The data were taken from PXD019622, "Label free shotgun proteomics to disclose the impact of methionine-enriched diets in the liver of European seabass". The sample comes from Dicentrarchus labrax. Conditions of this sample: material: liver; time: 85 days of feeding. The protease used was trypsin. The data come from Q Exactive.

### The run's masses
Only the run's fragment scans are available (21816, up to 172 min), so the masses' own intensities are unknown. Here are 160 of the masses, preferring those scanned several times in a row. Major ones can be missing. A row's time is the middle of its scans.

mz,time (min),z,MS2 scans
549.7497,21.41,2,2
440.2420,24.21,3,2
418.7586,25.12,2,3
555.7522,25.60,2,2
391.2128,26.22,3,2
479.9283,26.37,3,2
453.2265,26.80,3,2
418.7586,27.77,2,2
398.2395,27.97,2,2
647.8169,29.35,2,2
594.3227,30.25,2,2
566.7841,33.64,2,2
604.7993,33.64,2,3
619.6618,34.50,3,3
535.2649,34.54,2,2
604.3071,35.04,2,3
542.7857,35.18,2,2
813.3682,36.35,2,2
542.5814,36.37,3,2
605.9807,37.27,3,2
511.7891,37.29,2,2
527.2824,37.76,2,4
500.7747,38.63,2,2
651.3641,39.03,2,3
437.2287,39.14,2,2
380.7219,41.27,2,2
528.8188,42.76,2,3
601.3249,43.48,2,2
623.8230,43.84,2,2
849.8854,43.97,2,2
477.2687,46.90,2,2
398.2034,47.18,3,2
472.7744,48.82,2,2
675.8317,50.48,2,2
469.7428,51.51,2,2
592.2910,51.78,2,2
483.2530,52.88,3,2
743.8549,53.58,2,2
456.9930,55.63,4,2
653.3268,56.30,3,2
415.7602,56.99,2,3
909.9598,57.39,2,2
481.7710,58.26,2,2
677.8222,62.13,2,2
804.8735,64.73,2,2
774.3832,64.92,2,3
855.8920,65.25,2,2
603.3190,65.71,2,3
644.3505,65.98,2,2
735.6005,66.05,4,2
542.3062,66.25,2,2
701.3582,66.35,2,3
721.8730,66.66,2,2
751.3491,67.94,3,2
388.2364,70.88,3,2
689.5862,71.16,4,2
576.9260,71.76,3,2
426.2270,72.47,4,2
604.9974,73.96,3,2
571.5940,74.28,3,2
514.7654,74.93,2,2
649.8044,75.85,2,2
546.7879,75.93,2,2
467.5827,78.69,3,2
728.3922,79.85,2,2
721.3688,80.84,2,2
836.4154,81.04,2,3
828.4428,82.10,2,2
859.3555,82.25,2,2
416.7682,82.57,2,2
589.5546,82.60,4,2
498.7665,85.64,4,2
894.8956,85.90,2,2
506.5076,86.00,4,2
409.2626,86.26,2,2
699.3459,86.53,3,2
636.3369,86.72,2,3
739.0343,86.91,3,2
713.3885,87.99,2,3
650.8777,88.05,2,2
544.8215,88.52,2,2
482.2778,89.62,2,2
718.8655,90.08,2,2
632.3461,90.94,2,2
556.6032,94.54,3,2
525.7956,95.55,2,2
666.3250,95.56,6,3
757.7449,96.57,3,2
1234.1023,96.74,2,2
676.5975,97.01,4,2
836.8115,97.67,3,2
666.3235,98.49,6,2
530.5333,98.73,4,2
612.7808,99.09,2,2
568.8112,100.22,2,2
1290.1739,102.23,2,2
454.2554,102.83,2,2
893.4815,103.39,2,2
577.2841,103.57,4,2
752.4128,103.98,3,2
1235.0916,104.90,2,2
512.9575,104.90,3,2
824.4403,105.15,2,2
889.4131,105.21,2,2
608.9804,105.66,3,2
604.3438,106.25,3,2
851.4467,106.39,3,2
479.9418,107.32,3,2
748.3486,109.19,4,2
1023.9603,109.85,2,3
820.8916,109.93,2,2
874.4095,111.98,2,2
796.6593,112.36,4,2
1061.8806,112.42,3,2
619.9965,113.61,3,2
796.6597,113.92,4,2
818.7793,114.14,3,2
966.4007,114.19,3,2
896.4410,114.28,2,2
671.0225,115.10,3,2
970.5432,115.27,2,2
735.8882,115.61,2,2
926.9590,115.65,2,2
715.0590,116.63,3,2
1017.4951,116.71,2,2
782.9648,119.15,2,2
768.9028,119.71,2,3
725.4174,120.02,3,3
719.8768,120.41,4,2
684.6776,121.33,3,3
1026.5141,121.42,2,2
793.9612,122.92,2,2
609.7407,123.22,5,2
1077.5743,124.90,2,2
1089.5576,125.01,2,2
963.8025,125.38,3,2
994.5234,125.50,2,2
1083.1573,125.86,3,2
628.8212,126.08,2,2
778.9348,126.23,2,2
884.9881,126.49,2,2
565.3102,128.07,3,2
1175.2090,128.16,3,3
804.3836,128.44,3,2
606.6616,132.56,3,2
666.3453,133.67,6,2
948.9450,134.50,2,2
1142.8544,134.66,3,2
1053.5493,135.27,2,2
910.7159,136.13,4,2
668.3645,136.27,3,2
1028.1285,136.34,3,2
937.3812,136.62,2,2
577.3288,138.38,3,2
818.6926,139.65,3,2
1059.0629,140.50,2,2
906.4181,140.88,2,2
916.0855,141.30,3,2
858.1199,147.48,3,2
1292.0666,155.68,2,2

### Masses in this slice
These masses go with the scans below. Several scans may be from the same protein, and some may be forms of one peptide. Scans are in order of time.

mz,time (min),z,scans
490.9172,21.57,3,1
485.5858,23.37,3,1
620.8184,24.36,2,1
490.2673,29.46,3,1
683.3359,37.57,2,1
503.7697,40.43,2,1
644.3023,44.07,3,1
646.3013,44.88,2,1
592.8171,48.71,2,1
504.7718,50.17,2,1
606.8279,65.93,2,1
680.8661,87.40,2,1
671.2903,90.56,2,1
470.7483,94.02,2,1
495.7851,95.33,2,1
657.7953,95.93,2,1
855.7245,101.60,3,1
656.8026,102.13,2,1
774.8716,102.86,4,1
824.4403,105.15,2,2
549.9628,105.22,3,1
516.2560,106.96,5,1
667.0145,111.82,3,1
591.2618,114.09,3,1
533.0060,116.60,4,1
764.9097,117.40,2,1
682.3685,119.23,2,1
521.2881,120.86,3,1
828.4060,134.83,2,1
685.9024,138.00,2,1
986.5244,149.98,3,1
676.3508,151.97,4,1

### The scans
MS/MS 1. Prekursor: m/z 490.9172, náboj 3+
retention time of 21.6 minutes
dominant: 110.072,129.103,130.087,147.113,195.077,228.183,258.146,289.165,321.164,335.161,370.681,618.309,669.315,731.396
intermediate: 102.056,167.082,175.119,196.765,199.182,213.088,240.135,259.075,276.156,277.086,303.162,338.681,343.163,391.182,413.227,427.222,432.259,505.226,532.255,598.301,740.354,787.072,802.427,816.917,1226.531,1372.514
Plausible peptides:
#1 RVM(+15.99)EHALLNDEK (confidence 99%)
From: a variant or close relative of LLGL scribble cell polarity complex component 2 (llgl2, A0A8C4EP46)
Peak assignments:
Imm-E 102.056
Imm-H 110.072
y1-H2O 129.103
y1-NH3 130.087
y1 147.113
a2 228.183
y2-H2O 258.146
int M(+15.99)E-H2O 259.075
y2 276.156
int M(+15.99)E 277.086
b5 2+ 335.161
int LND 343.163
b6 2+ 370.681
y3 391.182
b7 2+ 427.222
y4 505.226
b4 532.255
b10 2+ 598.301
y5 618.309
b5 669.315
y6 731.396
b6 740.354
y7 802.427

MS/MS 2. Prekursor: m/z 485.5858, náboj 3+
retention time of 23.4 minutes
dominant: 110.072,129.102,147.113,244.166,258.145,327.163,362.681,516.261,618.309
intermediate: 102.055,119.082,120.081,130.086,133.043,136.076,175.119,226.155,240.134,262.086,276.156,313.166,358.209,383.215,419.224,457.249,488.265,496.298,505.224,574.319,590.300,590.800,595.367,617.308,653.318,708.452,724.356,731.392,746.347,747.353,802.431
Against scan 1, the neutral mass is about 15.99 Da lighter. Shared peaks include that scan's y1, y2, y4, y5, y6 and y7. Moved by the same mass, divided by the ion's charge: that scan's b4 to 516.261, b5 to 653.318, b5 2+ to 327.163, b6 to 724.356, b6 2+ to 362.681.
Plausible peptides:
#1 RVMEHALLNDEK (confidence 99%)
From: a variant or close relative of LLGL scribble cell polarity complex component 2 (llgl2, A0A8C4EP46)
Peak assignments:
Imm-E 102.055
Imm-H 110.072
b2-NH3 2+ 120.081
y1-H2O 129.102
y1-NH3 130.086
y1 147.113
y2-H2O 258.145
y2 276.156
b5 2+ 327.163
b6 2+ 362.681
b7 2+ 419.224
a4 488.265
y4 505.224
b4 516.261
b10 2+ 590.300
b10 2+ isotope 590.800
y5 618.309
b5 653.318
b6 724.356
y6 731.392
y7 802.431

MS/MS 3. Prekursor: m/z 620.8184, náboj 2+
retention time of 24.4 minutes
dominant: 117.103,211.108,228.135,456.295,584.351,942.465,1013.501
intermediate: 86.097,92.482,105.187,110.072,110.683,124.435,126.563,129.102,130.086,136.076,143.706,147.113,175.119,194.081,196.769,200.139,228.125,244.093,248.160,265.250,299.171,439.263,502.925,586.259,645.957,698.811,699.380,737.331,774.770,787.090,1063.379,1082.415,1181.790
Plausible peptides:
#1 VQANEDQPAIR (confidence 99%)
From: Bile salt export pump (LOC127378842, A0A8C4HBF1)
Peak assignments:
Imm-L/I 86.097
y1 175.119
a2 200.139
b2-NH3 211.108
b2 228.135
int NE 244.093
b3 299.171
y4-NH3 439.263
y4 456.295
y5 584.351
y6 699.380
y8 942.465
y9 1013.501

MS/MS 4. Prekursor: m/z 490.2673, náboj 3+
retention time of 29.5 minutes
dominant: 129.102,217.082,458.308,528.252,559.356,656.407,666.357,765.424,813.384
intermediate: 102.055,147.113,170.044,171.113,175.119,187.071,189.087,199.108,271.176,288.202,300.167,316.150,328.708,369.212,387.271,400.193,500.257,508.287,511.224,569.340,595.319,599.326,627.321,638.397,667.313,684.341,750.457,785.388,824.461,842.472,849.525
Plausible peptides:
#1 QRDQVGEPTAVIR (confidence 99%)
From: Dihydropyrimidinase (A0A8C4F8V0)
Peak assignments:
Imm-E 102.055
int AV 171.113
y1 175.119
int GE 187.071
int PT 199.108
y2-NH3 271.176
y2 288.202
y6 2+ 328.708
int PTAV 369.212
y3 387.271
b3 400.193
y4 458.308
a4 500.257
b4-NH3 511.224
b4 528.252
y5 559.356
a5 599.326
b5 627.321
y6-H2O 638.397
y6 656.407
b6-NH3 667.313
b6 684.341
a7 785.388
b7 813.384
y8-H2O 824.461
y8 842.472

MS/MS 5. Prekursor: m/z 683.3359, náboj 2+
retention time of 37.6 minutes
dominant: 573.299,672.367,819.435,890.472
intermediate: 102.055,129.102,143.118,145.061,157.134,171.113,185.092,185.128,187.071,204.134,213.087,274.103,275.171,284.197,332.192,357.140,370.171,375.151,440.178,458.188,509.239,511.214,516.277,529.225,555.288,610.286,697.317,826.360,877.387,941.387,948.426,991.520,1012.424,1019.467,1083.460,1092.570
Plausible peptides:
#1 SGETTAFVGPSGAGK (confidence 99%)
From: Bile salt export pump (LOC127378842, A0A8C4HBF1)
Peak assignments:
Imm-E 102.055
y1-H2O 129.102
b2 145.061
int PS 185.092
int GE 187.071
y2 204.134
b3 274.103
y3 275.171
y4 332.192
b4-H2O 357.140
int PSGAG 370.171
b4 375.151
b5-H2O 458.188
y6 516.277
b6-H2O 529.225
y7-H2O 555.288
y7 573.299
y8 672.367
y9 819.435
y10 890.472
y11 991.520
y12 1092.570
Likely also present: GILAADESTGTM(+15.99)GK [z=2] - b2 171.113, b3 284.197, y5 509.239, y6 610.286, y7 697.317, y8 826.360, y9 941.387, y10 1012.424, y11 1083.460

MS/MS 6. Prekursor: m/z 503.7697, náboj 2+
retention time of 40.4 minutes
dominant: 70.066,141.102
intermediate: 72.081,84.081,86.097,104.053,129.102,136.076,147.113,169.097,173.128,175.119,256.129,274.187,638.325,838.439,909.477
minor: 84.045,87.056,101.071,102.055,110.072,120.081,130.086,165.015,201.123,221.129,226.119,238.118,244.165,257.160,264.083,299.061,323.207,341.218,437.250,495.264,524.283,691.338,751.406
Plausible peptides:
#1 PASLNSYVR (confidence 99%)
From: trypsin (LOC127366573, A0A8C4F9G2)
Peak assignments:
Imm-P 70.066
Imm-V 72.081
Imm-L/I 86.097
Imm-N 87.056
Imm-Y 136.076
a2 141.102
b2 169.097
int SL-CO 173.128
y1 175.119
int SL 201.123
b3-H2O 238.118
b3 256.129
y2-NH3 257.160
y2 274.187
y3 437.250
y4 524.283
y5 638.325
y6 751.406
y7 838.439
y8 909.477

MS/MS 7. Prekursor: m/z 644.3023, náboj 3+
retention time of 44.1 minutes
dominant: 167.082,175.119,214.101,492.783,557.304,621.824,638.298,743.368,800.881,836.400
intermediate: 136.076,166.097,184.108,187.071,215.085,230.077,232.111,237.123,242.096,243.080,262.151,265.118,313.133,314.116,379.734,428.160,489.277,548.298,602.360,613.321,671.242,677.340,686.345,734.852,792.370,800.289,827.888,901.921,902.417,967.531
Plausible peptides:
#1 QMADNEEEPERLNLSR (confidence 99%)
From: Bile salt export pump (LOC127378842, A0A8C4HBF1)
Peak assignments:
y1 175.119
int AD 187.071
int DN 230.077
a2 232.111
b2-H2O 242.096
b2-NH3 243.080
y2 262.151
b3-H2O 313.133
b3-NH3 314.116
y6 2+ 379.734
b4-H2O 428.160
y4 489.277
y8 2+ 492.783
y9-H2O 2+ 548.298
y9 2+ 557.304
y5 602.360
y10 2+ 621.824
prec-H2O 3+ 638.298
b6-H2O 671.242
y11-H2O 2+ 677.340
y11 2+ 686.345
y12-NH3 2+ 734.852
y12 2+ 743.368
y13-NH3 2+ 792.370
b7-H2O 800.289
y13 2+ 800.881
y14-NH3 2+ 827.888
y14 2+ 836.400
y15 2+ 901.921
y15 2+ isotope 902.417
y8-NH3 967.531

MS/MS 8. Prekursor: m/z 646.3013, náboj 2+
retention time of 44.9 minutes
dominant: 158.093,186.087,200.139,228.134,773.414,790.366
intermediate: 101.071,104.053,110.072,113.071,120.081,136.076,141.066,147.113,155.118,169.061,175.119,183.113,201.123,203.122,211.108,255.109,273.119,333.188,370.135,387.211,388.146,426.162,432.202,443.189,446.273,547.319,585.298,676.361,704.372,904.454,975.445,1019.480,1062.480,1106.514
Plausible peptides:
#1 NASDMPETITGR (confidence 99%)
From: Minor histocompatibility antigen H13 (hm13, A0A8C4IDQ0)
Peak assignments:
Imm-M 104.053
a2 158.093
b2-NH3 169.061
y1 175.119
b2 186.087
b3-H2O 255.109
b3 273.119
y3 333.188
b4-H2O 370.135
y7 2+ 387.211
b4 388.146
y4 446.273
y5 547.319
y6 676.361
y7 773.414
y8 904.454
y9 1019.480
y10 1106.514

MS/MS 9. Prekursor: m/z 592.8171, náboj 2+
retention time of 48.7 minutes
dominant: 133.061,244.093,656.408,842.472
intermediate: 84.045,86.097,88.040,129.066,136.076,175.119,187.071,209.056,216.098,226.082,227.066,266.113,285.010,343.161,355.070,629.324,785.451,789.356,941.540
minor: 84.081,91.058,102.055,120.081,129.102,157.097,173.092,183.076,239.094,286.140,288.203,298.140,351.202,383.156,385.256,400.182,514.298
Against scan 4, this peptide measures about 284.16 Da lighter. The peaks in common include scan 4's y1, y2, y6 and y8. Moved by the same mass: scan 4's b4 to 244.093 (b2 here), b5 to 343.161 (b3 here), b6 to 400.182 (b4 here).
Plausible peptides:
#1 DQVGEPTAVIR (confidence 99%)
From: Dihydropyrimidinase (A0A8C4F8V0)
Peak assignments:
Imm-E-H2O 84.045
Imm-L/I 86.097
a1 88.040
Imm-E 102.055
int VG-CO 129.102
int VG 157.097
int TA 173.092
y1 175.119
int GE 187.071
a2 216.098
b2-H2O 226.082
b2-NH3 227.066
b2 244.093
int VGE 286.140
y2 288.203
b3 343.161
b4-NH3 383.156
b4 400.182
y6 656.408
y7 785.451
y8 842.472
y9 941.540

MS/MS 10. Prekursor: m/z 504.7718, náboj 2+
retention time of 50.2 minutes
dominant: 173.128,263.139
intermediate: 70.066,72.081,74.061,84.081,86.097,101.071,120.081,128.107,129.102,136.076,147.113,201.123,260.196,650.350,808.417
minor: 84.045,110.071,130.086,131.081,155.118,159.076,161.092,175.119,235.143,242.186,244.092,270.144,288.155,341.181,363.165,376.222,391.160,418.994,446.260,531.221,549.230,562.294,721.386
Plausible peptides:
#1 TVSAFGGELK (confidence 99%)
From: Bile salt export pump (LOC127378842, A0A8C4HBF1)
Peak assignments:
Imm-V 72.081
a1 74.061
Imm-E-H2O 84.045
Imm-K-NH3 84.081
Imm-L/I 86.097
Imm-F 120.081
y1-H2O 129.102
y1-NH3 130.086
int SA-CO 131.081
y1 147.113
int SA 159.076
a2 173.128
b2 201.123
y2-H2O 242.186
int GGE 244.092
y2 260.196
b3-H2O 270.144
b3 288.155
b4-H2O 341.181
int SAFG 363.165
int FGGE 391.160
y4 446.260
y6 650.350
y7 721.386
y8 808.417

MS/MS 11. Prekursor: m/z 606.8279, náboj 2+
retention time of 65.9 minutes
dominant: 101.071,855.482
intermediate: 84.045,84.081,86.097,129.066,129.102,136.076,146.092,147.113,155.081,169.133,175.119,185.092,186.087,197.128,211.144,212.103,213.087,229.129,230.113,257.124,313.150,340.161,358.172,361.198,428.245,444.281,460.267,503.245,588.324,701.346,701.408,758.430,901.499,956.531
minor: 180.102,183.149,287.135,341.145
Plausible peptides:
#1 AGQTPGLQVWR (confidence 99%)
From: Gelsolin (gsna, A0A8C4GNV4)
Peak assignments:
Imm-Q-NH3 84.045
Imm-L/I 86.097
a2 101.071
b2 129.066
int PG 155.081
y1 175.119
int GQ 186.087
int QT-H2O 212.103
a3 229.129
int QT 230.113
b3 257.124
int GQT 287.135
b4-H2O 340.161
b4-NH3 341.145
b4 358.172
y2 361.198
y7 2+ 428.245
y3 460.267
y4 588.324
y5 701.408
y6 758.430
y7 855.482
y8 956.531

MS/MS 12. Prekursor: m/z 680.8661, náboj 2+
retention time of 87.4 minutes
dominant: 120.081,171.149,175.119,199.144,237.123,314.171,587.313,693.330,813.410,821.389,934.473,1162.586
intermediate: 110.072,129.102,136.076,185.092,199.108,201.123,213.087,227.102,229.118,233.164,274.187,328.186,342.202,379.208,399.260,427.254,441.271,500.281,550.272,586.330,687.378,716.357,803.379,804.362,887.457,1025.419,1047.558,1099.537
Plausible peptides:
#1 VVDLLQGQEGFR (confidence 99%)
From: LLGL scribble cell polarity complex component 2 (llgl2, A0A8C4EP46)
Peak assignments:
Imm-F 120.081
a2 171.149
y1 175.119
b2 199.144
int DL-CO 201.123
int DL 229.118
b3 314.171
int VDL 328.186
int DLL 342.202
y3 379.208
a4 399.260
b4 427.254
int VDLL 441.271
y6 693.330
y7-H2O 803.379
y7-NH3 804.362
y7 821.389
y8 934.473
y9 1047.558
y10 1162.586

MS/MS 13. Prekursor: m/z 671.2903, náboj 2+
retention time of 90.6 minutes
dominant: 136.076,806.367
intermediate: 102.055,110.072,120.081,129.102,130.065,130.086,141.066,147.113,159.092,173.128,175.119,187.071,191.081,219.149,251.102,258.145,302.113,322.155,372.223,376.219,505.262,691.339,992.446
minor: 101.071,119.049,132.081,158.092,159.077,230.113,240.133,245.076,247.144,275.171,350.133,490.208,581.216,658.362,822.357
Plausible peptides:
#1 ADYWDWETQK (confidence 99%)
From: MHC class Ia antigen (Dila-UA, G9BBU7)
Peak assignments:
Imm-Q 101.071
Imm-E 102.055
y1-H2O 129.102
y1-NH3 130.086
Imm-Y 136.076
y1 147.113
a2 159.077
Imm-W 159.092
b2 187.071
int TQ 230.113
y2-NH3 258.145
y2 275.171
int WD 302.113
b3 350.133
y3 376.219
y4 505.262
y5 691.339
y6 806.367
y7 992.446

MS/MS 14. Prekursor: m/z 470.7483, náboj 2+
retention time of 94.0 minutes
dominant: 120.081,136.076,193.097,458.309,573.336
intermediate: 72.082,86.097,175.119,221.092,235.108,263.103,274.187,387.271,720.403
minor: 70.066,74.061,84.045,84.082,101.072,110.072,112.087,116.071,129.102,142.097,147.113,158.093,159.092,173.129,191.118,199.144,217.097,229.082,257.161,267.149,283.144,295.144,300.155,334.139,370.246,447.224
Plausible peptides:
#1 GYFDALVR (confidence 99%)
From: BAR/IMD domain-containing adapter protein 2 (baiap2a, A0A8C4HL90)
Peak assignments:
Imm-V 72.082
Imm-L/I 86.097
Imm-R-NH3 112.087
Imm-F 120.081
Imm-Y 136.076
y1-NH3 158.093
y1 175.119
a2 193.097
b2 221.092
int FD-CO 235.108
y2-NH3 257.161
int FD 263.103
y2 274.187
int DAL 300.155
int FDA 334.139
y3-NH3 370.246
y3 387.271
int FDAL 447.224
y4 458.309
y5 573.336
y6 720.403

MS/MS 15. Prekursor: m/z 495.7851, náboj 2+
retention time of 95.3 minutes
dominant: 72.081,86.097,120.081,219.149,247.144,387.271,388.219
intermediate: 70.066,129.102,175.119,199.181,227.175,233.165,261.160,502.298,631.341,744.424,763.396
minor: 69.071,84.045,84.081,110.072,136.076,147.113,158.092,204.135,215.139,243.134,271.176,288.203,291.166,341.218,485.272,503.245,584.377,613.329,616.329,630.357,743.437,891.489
Plausible peptides:
#1 FIVEQLNK (confidence 75%)
From: Intraflagellar transport protein 81 homolog (A0A8C4GMP6), if the peptide is right
Peak assignments:
Imm-V 72.081
Imm-E-H2O 84.045
Imm-K-NH3 84.081
Imm-L/I 86.097
Imm-F 120.081
y1-H2O 129.102
y1 147.113
a2 233.165
b2 261.160
y4-NH3 485.272
y4 502.298
y5-H2O 613.329
y5 631.341

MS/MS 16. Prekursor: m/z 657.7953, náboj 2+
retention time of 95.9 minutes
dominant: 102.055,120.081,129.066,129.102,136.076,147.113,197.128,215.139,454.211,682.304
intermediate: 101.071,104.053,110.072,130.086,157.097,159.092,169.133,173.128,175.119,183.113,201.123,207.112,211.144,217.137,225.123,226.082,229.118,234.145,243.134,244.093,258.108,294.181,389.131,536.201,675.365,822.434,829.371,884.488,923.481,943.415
Plausible peptides:
#1 EIENFPMC(+57.02)FK (confidence 99%)
From: Gamma-soluble NSF attachment protein (napgb, A0A8C4ISG7)
Peak assignments:
a1 102.055
Imm-M 104.053
Imm-F 120.081
y1-H2O 129.102
y1-NH3 130.086
y1 147.113
a2 215.139
b2-H2O 225.123
int EN-H2O 226.082
b2 243.134
int EN 244.093
y2 294.181
int PMC(+57.02) 389.131
y3 454.211
int FPMC(+57.02) 536.201
y5 682.304
y6 829.371
y7 943.415

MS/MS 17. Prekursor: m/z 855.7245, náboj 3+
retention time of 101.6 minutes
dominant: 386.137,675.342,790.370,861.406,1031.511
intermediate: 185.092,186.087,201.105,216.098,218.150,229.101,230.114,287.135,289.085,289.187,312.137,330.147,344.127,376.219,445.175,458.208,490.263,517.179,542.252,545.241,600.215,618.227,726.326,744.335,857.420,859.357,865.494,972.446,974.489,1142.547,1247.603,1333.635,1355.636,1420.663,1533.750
Plausible peptides:
#1 (+42.01)-MDPMTQSAQISSSQGLADGQNSAAK (confidence 99%)
From: Reticulon (rtn3, A0A8P4G0V0)
Peak assignments:
int QG 186.087
int PM-CO 201.105
int QS 216.098
y2 218.150
int PM 229.101
int TQ 230.114
int QSA 287.135
b2 289.085
y3 289.187
int PMT-H2O 312.137
int PMT 330.147
int DPM 344.127
y4 376.219
b3 386.137
int DPMT 445.175
int PMTQ 458.208
y5 490.263
b4 517.179
int PMTQS 545.241
b5-H2O 600.215
b5 618.227
y7 675.342
y8 790.370
y9 861.406
y10 974.489
y11 1031.511
y12-NH3 1142.547
y14 1333.635
y15 1420.663
y16 1533.750

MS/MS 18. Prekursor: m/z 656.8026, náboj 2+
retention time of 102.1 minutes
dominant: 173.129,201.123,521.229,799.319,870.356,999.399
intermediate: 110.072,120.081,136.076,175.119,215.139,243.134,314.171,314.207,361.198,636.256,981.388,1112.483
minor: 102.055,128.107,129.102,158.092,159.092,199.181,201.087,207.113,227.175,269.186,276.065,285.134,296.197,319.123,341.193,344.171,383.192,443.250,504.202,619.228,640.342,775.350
Plausible peptides:
#1 SLLEAYDC(+57.02)WR (confidence 99%)
From: Dihydropyrimidinase (A0A8C4F8V0)
Peak assignments:
Imm-E 102.055
Imm-Y 136.076
y1-NH3 158.092
Imm-W 159.092
a2 173.129
y1 175.119
int LL-CO 199.181
int EA 201.087
b2 201.123
int LE-CO 215.139
int LL 227.175
int LE 243.134
int DC(+57.02) 276.065
b3-H2O 296.197
int LEA 314.171
b3 314.207
y2-NH3 344.171
y2 361.198
b4 443.250
y3-NH3 504.202
y3 521.229
y4-NH3 619.228
y4 636.256
y5 799.319
y6 870.356
y7-H2O 981.388
y7 999.399
y8 1112.483

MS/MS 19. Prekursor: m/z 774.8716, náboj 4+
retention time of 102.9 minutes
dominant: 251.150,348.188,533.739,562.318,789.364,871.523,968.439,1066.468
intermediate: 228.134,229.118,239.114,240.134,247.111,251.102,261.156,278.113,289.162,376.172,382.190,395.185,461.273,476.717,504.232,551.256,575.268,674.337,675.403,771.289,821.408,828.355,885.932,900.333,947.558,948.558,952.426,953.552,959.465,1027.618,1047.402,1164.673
Plausible peptides:
#1 THHQAVDYNIFEGMEC(+57.02)HGVPVITISGGK (confidence 99%)
From: Dihydropyrimidinase (A0A8C4F8V0)
Peak assignments:
int NI 228.134
b2 239.114
y3 261.156
int YN 278.113
y4 348.188
b3 376.172
b7 2+ 395.185
y5 461.273
b8 2+ 476.717
b4 504.232
b9 2+ 533.739
y6 562.318
b5 575.268
b6 674.337
y7 675.403
b7 789.364
y16 2+ 821.408
y9 871.523
y17 2+ 885.932
b8 952.426
y18 2+ 959.465
y11 1027.618
b9 1066.468
y12 1164.673

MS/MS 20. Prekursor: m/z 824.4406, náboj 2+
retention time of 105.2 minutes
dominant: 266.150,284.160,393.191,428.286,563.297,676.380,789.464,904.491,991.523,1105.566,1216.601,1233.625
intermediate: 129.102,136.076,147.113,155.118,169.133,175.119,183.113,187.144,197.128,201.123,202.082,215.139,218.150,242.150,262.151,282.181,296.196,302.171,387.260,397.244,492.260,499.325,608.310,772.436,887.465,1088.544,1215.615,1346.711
Plausible peptides:
#1 LSTIQNSDIIAVMSR (confidence 99%)
From: Bile salt export pump (LOC127378842, A0A8C4HBF1)
Peak assignments:
y1 175.119
b2-H2O 183.113
int TI-CO 187.144
int TI-H2O 197.128
b2 201.123
int NS 202.082
int TI 215.139
int IQ 242.150
y2 262.151
b3-H2O 284.160
b3 302.171
y3 393.191
b4-H2O 397.244
y4 492.260
y5 563.297
y11-H2O 2+ 608.310
y6 676.380
y7-NH3 772.436
y7 789.464
y8-NH3 887.465
y8 904.491
y9 991.523
y10-NH3 1088.544
y10 1105.566
y11-H2O 1215.615
y11-NH3 1216.601
y11 1233.625
y12 1346.711

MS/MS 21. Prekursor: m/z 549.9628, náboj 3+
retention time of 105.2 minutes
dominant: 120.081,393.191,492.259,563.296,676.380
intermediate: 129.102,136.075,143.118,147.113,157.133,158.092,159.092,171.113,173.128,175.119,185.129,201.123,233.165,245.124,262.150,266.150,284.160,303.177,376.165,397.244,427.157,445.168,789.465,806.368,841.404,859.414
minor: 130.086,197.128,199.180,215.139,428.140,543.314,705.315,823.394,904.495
The same neutral mass as scan 20, in a different charge state and at about the same time. The peaks in common include that scan's y1, y2, y3, y4, y5, y6, y7 and y8.
Plausible peptides:
#1 LSTIQNSDIIAVMSR (confidence 99%)
From: Bile salt export pump (LOC127378842, A0A8C4HBF1)
Peak assignments:
int AV-CO 143.118
int IA-CO 157.133
y1-NH3 158.092
int AV 171.113
a2 173.128
y1 175.119
int IA 185.129
int TI-H2O 197.128
b2 201.123
int TI 215.139
y2-NH3 245.124
y2 262.150
b3-H2O 284.160
y3-NH3 376.165
y3 393.191
b4-H2O 397.244
int QNSD 445.168
y4 492.259
b5 543.314
y5 563.296
y6 676.380
y7 789.465
b8-H2O 841.404
b8 859.414
y8 904.495

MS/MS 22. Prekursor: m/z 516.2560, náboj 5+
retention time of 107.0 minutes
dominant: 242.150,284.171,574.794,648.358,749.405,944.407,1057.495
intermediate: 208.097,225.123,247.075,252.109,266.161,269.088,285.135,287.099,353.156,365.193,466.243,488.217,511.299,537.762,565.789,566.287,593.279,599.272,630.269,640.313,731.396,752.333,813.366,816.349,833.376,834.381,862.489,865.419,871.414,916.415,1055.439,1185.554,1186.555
Plausible peptides:
#1 LQMDVFHWQIMDGNLTHNIHK (confidence 99%)
From: Putative hydroxypyruvate isomerase (hyi, A0A8P4GHF6)
Peak assignments:
b2-NH3 225.123
b2 242.150
int MD 247.075
int HN 252.109
y2-H2O 266.161
y2 284.171
int FH 285.135
int DGN 287.099
int THN 353.156
int HNI 365.193
int NLTH 466.243
b4 488.217
y4 511.299
y10-H2O 2+ 565.789
y10-H2O 2+ isotope 566.287
y10 2+ 574.794
b9 2+ 593.279
int FHWQ 599.272
y11 2+ 640.313
y5 648.358
y6-H2O 731.396
y6 749.405
y7 862.489
b7 871.414
b8 1057.495
b9 1185.554
b9 isotope 1186.555

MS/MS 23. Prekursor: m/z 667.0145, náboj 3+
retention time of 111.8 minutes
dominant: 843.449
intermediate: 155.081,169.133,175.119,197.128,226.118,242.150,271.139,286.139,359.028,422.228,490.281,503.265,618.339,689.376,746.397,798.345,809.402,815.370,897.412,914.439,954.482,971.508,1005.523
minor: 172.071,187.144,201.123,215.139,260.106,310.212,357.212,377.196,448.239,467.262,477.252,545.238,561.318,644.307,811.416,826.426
Plausible peptides: no peptide assigned

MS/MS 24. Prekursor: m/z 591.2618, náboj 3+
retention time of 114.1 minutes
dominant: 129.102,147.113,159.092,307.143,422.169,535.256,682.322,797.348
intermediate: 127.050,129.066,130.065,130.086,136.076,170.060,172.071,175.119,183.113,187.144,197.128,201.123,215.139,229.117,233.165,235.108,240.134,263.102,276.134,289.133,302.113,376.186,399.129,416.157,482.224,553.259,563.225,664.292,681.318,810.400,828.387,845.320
Plausible peptides:
#1 WDNFQGNIDFIDC(+57.02)K (confidence 99%)
From: Bile salt export pump (LOC127378842, A0A8C4HBF1)
Peak assignments:
y1-H2O 129.102
y1-NH3 130.086
y1 147.113
Imm-W 159.092
int GN 172.071
int ID-CO 201.123
int ID 229.117
int DF-CO 235.108
int DF 263.102
int FQ 276.134
y2-H2O 289.133
b2 302.113
y2 307.143
int IDF 376.186
b3-NH3 399.129
b3 416.157
y3 422.169
y4 535.256
b4 563.225
y5 682.322
y6 797.348
b7-NH3 845.320

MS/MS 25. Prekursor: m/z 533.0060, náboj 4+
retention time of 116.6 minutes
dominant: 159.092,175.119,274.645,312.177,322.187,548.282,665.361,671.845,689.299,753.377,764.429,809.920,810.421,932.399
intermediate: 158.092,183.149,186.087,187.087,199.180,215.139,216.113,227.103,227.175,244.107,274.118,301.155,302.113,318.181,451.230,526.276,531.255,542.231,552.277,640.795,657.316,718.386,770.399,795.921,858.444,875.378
Plausible peptides:
#1 LGFHAMLGQEIGWFDDHR (confidence 99%)
From: Bile salt export pump (LOC127378842, A0A8C4HBF1)
Peak assignments:
y1-NH3 158.092
Imm-W 159.092
y1 175.119
y2 312.177
b3 318.181
b5 526.276
y4 542.231
b6 657.316
y5 689.299
b7 770.399
y6 875.378
y7 932.399

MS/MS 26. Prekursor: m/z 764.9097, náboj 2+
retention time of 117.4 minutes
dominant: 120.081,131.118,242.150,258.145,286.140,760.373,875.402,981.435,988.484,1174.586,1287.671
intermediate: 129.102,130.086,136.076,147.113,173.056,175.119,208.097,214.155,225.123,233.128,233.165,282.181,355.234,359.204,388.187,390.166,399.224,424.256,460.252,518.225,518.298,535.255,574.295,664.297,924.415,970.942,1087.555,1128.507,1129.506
Plausible peptides:
#1 LQLSVLDWNTPSR (confidence 99%)
From: Spermidine/spermine N1-acetyltransferase family member 2b (sat2b, A0A8C4D8L0)
Peak assignments:
y1 175.119
a2 214.155
b2-NH3 225.123
b2 242.150
int TPS 286.140
b3 355.234
y3 359.204
b4-H2O 424.256
y4 460.252
y5 574.295
y6 760.373
y7 875.402
y8 988.484
y9 1087.555
y10 1174.586
y11 1287.671

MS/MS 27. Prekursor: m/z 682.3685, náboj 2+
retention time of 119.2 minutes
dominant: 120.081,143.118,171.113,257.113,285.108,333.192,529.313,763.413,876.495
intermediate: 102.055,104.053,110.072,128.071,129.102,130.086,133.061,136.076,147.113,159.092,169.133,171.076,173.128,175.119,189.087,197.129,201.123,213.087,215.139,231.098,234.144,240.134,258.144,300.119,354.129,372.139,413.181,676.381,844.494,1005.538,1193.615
Plausible peptides:
#1 GISTELSFPVWK (confidence 99%)
From: POTRA domain-containing protein (A0A8C4DSE8)
Peak assignments:
Imm-E 102.055
Imm-F 120.081
y1-H2O 129.102
y1-NH3 130.086
a2 143.118
y1 147.113
Imm-W 159.092
int PV-CO 169.133
int ST-H2O 171.076
b2 171.113
int IS-CO 173.128
int ST 189.087
int PV 197.129
int IS 201.123
int TE-H2O 213.087
int TE 231.098
b3-H2O 240.134
b3 258.144
y2 333.192
y4 529.313
y5 676.381
y6 763.413
y7 876.495
y8 1005.538
y10 1193.615

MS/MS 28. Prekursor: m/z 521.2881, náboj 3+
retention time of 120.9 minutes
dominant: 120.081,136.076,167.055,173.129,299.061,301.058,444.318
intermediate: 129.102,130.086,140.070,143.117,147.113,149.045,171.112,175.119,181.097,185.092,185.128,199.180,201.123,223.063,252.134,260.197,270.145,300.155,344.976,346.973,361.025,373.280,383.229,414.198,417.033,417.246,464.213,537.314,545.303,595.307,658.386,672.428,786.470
Plausible peptides:
#1 ETPTALYNDIALLK (confidence 90%)
From: trypsin (A0A8C4DH66)
Peak assignments:
y1-H2O 129.102
y1-NH3 130.086
Imm-Y 136.076
y1 147.113
int PTA-H2O 252.134
y2 260.197
int PTA 270.145
a3 300.155
y3 373.280
int PTAL 383.229
int NDIA 414.198
y4 444.318
b6-H2O 595.307
y6 672.428
y7 786.470

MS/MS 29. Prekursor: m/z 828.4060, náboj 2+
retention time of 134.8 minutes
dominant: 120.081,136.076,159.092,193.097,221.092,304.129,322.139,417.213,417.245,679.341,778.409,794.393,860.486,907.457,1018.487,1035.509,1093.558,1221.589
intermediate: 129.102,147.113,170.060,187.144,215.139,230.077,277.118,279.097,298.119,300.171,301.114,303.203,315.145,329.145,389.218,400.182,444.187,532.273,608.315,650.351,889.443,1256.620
Plausible peptides:
#1 GYTIWQEVFDNGVK (confidence 99%)
From: Beta-hexosaminidase (hexb, A0A8C4NR05)
Peak assignments:
Imm-F 120.081
y1-H2O 129.102
Imm-Y 136.076
y1 147.113
Imm-W 159.092
int TI-CO 187.144
a2 193.097
int TI 215.139
b2 221.092
int DN 230.077
int IW 300.171
y3 303.203
b3-H2O 304.129
int WQ 315.145
b3 322.139
b4-H2O 417.213
y4 417.245
int WQE 444.187
y5 532.273
y6 679.341
y7 778.409
y8-H2O 889.443
y8 907.457
y9-NH3 1018.487
y9 1035.509
y10 1221.589

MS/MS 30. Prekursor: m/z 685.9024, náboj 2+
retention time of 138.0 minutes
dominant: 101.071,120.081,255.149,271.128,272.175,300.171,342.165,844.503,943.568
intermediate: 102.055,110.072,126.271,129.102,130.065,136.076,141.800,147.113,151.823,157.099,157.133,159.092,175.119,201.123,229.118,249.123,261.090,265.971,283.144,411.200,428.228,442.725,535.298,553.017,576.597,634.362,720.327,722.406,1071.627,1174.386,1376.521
Plausible peptides:
#1 WLQVPLVFNVR (confidence 99%)
From: UDP-glucuronosyltransferase (LOC127353637, A0A8C4F2F0)
Peak assignments:
Imm-Q 101.071
Imm-F 120.081
Imm-W 159.092
y1 175.119
a2 272.175
b2 300.171
b3-NH3 411.200
b3 428.228
y4 535.298
y5 634.362
y7 844.503
y8 943.568
y9 1071.627

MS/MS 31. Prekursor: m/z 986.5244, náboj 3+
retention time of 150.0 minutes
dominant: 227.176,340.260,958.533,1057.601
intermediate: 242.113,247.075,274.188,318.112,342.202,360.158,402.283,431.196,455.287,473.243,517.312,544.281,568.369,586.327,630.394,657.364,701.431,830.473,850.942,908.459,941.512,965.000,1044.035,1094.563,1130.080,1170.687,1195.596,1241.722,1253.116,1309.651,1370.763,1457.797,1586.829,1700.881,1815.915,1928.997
Plausible peptides:
#1 ILLLDMATSALDNESEAIVQEALDKVR (confidence 99%)
From: Bile salt export pump (LOC127378842, A0A8C4HBF1)
Peak assignments:
b2 227.176
int DM 247.075
y2 274.188
int DMA 318.112
b3 340.260
int LLD 342.202
int LDM 360.158
y3 402.283
int LDMA 431.196
int LLLD 455.287
int LLDM 473.243
y4 517.312
b5 568.369
y5 630.394
y6 701.431
y7 830.473
y15 2+ 850.942
y16 2+ 908.459
y8-NH3 941.512
b9 958.533
y17 2+ 965.000
y19 2+ 1044.035
y9 1057.601
y20 2+ 1094.563
y21 2+ 1130.080
y10 1170.687
y22 2+ 1195.596
y11 1241.722
y23 2+ 1253.116
y24 2+ 1309.651
y12 1370.763
y13 1457.797
y14 1586.829
y15 1700.881
y16 1815.915
y17 1928.997

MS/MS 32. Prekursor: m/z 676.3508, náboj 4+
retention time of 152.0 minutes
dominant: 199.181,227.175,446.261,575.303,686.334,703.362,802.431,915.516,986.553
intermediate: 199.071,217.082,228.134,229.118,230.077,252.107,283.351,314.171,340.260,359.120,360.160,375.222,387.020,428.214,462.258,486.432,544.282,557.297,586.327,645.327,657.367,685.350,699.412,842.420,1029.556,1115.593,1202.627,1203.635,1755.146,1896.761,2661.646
Against scan 31, the neutral mass is about 255.18 Da lighter. The peaks in common include that scan's b2 and b3. Shifted by that mass: scan 31's y5 to 375.222 (y3 here), y6 to 446.261 (y4 here), y7 to 575.303 (y5 here), y9 to 802.431 (y7 here), y10 to 915.516 (y8 here).
Plausible peptides:
#1 ILLLDMATSALDNESEAIVQEALDK (confidence 99%)
From: Bile salt export pump (LOC127378842, A0A8C4HBF1)
Peak assignments:
int ES-H2O 199.071
a2 199.181
int ES 217.082
b2 227.175
int VQ 228.134
int LD 229.118
int DN 230.077
int EAI 314.171
b3 340.260
int DNE 359.120
int LDM 360.160
y3 375.222
int VQEA 428.214
y4 446.261
y5-H2O 557.297
y5 575.303
y6-H2O 685.350
y6-NH3 686.334
b6 699.412
y6 703.362
y7 802.431
y8 915.516
y9 986.553
b10 1029.556
y10 1115.593
y11 1202.627
y11 isotope 1203.635

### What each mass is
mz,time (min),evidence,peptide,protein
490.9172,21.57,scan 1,RVM(+15.99)EHALLNDEK,a variant or close relative of llgl2
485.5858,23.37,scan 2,RVMEHALLNDEK,a variant or close relative of llgl2
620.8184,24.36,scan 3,VQANEDQPAIR,Bile salt export pump (A0A8C4HBF1)
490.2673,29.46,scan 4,QRDQVGEPTAVIR,Dihydropyrimidinase (A0A8C4F8V0)
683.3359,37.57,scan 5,SGETTAFVGPSGAGK,Bile salt export pump (A0A8C4HBF1)
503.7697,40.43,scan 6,PASLNSYVR,trypsin (A0A8C4F9G2)
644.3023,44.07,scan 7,QMADNEEEPERLNLSR,Bile salt export pump (A0A8C4HBF1)
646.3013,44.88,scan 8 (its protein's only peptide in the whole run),NASDMPETITGR,hm13 (rests on one peptide)
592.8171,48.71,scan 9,DQVGEPTAVIR,Dihydropyrimidinase (A0A8C4F8V0)
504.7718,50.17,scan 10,TVSAFGGELK,Bile salt export pump (A0A8C4HBF1)
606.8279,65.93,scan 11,AGQTPGLQVWR,gsna
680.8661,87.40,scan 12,VVDLLQGQEGFR,llgl2
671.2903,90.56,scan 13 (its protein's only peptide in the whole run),ADYWDWETQK,Dila-UA (rests on one peptide)
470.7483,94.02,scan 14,GYFDALVR,baiap2a
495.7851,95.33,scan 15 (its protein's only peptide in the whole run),FIVEQLNK (uncertain),"Intraflagellar transport protein 81 homolog (A0A8C4GMP6), if the peptide is right (rests on one peptide)"
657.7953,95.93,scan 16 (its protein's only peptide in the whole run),EIENFPMC(+57.02)FK,napgb (rests on one peptide)
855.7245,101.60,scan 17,(+42.01)-MDPMTQSAQISSSQGLADGQNSAAK,rtn3
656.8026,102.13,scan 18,SLLEAYDC(+57.02)WR,Dihydropyrimidinase (A0A8C4F8V0)
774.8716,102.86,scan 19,THHQAVDYNIFEGMEC(+57.02)HGVPVITISGGK,Dihydropyrimidinase (A0A8C4F8V0)
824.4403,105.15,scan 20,LSTIQNSDIIAVMSR,Bile salt export pump (A0A8C4HBF1)
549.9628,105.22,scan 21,LSTIQNSDIIAVMSR,Bile salt export pump (A0A8C4HBF1)
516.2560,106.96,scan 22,LQMDVFHWQIMDGNLTHNIHK,hyi
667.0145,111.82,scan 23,unassigned,-
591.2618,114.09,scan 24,WDNFQGNIDFIDC(+57.02)K,Bile salt export pump (A0A8C4HBF1)
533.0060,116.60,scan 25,LGFHAMLGQEIGWFDDHR,Bile salt export pump (A0A8C4HBF1)
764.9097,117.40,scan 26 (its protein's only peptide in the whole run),LQLSVLDWNTPSR,sat2b (rests on one peptide)
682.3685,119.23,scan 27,GISTELSFPVWK,POTRA domain-containing protein (A0A8C4DSE8)
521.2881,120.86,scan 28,ETPTALYNDIALLK,trypsin (A0A8C4DH66)
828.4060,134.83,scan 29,GYTIWQEVFDNGVK,hexb
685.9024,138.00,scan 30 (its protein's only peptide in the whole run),WLQVPLVFNVR,UDP-glucuronosyltransferase (A0A8C4F2F0) (rests on one peptide)
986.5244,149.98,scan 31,ILLLDMATSALDNESEAIVQEALDKVR,Bile salt export pump (A0A8C4HBF1)
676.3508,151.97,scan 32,ILLLDMATSALDNESEAIVQEALDK,Bile salt export pump (A0A8C4HBF1)

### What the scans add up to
- Scans 1, 2 and 12: 2 peptides of LLGL scribble cell polarity complex component 2 (llgl2, A0A8C4EP46) or of its close relatives.
- Scans 3, 5, 7, 10, 20, 21, 24, 25, 31 and 32: 9 peptides of Bile salt export pump (LOC127378842, A0A8C4HBF1). These scans cover residues 44-54, 323-332, 480-494, 612-638, 703-718, 877-894, 1114-1127 and 1320-1334 of its 1364 residues.
- Scans 4, 9, 18 and 19: 4 peptides of Dihydropyrimidinase (A0A8C4F8V0). These scans cover residues 105-114, 414-441 and 474-486 of its 528 residues.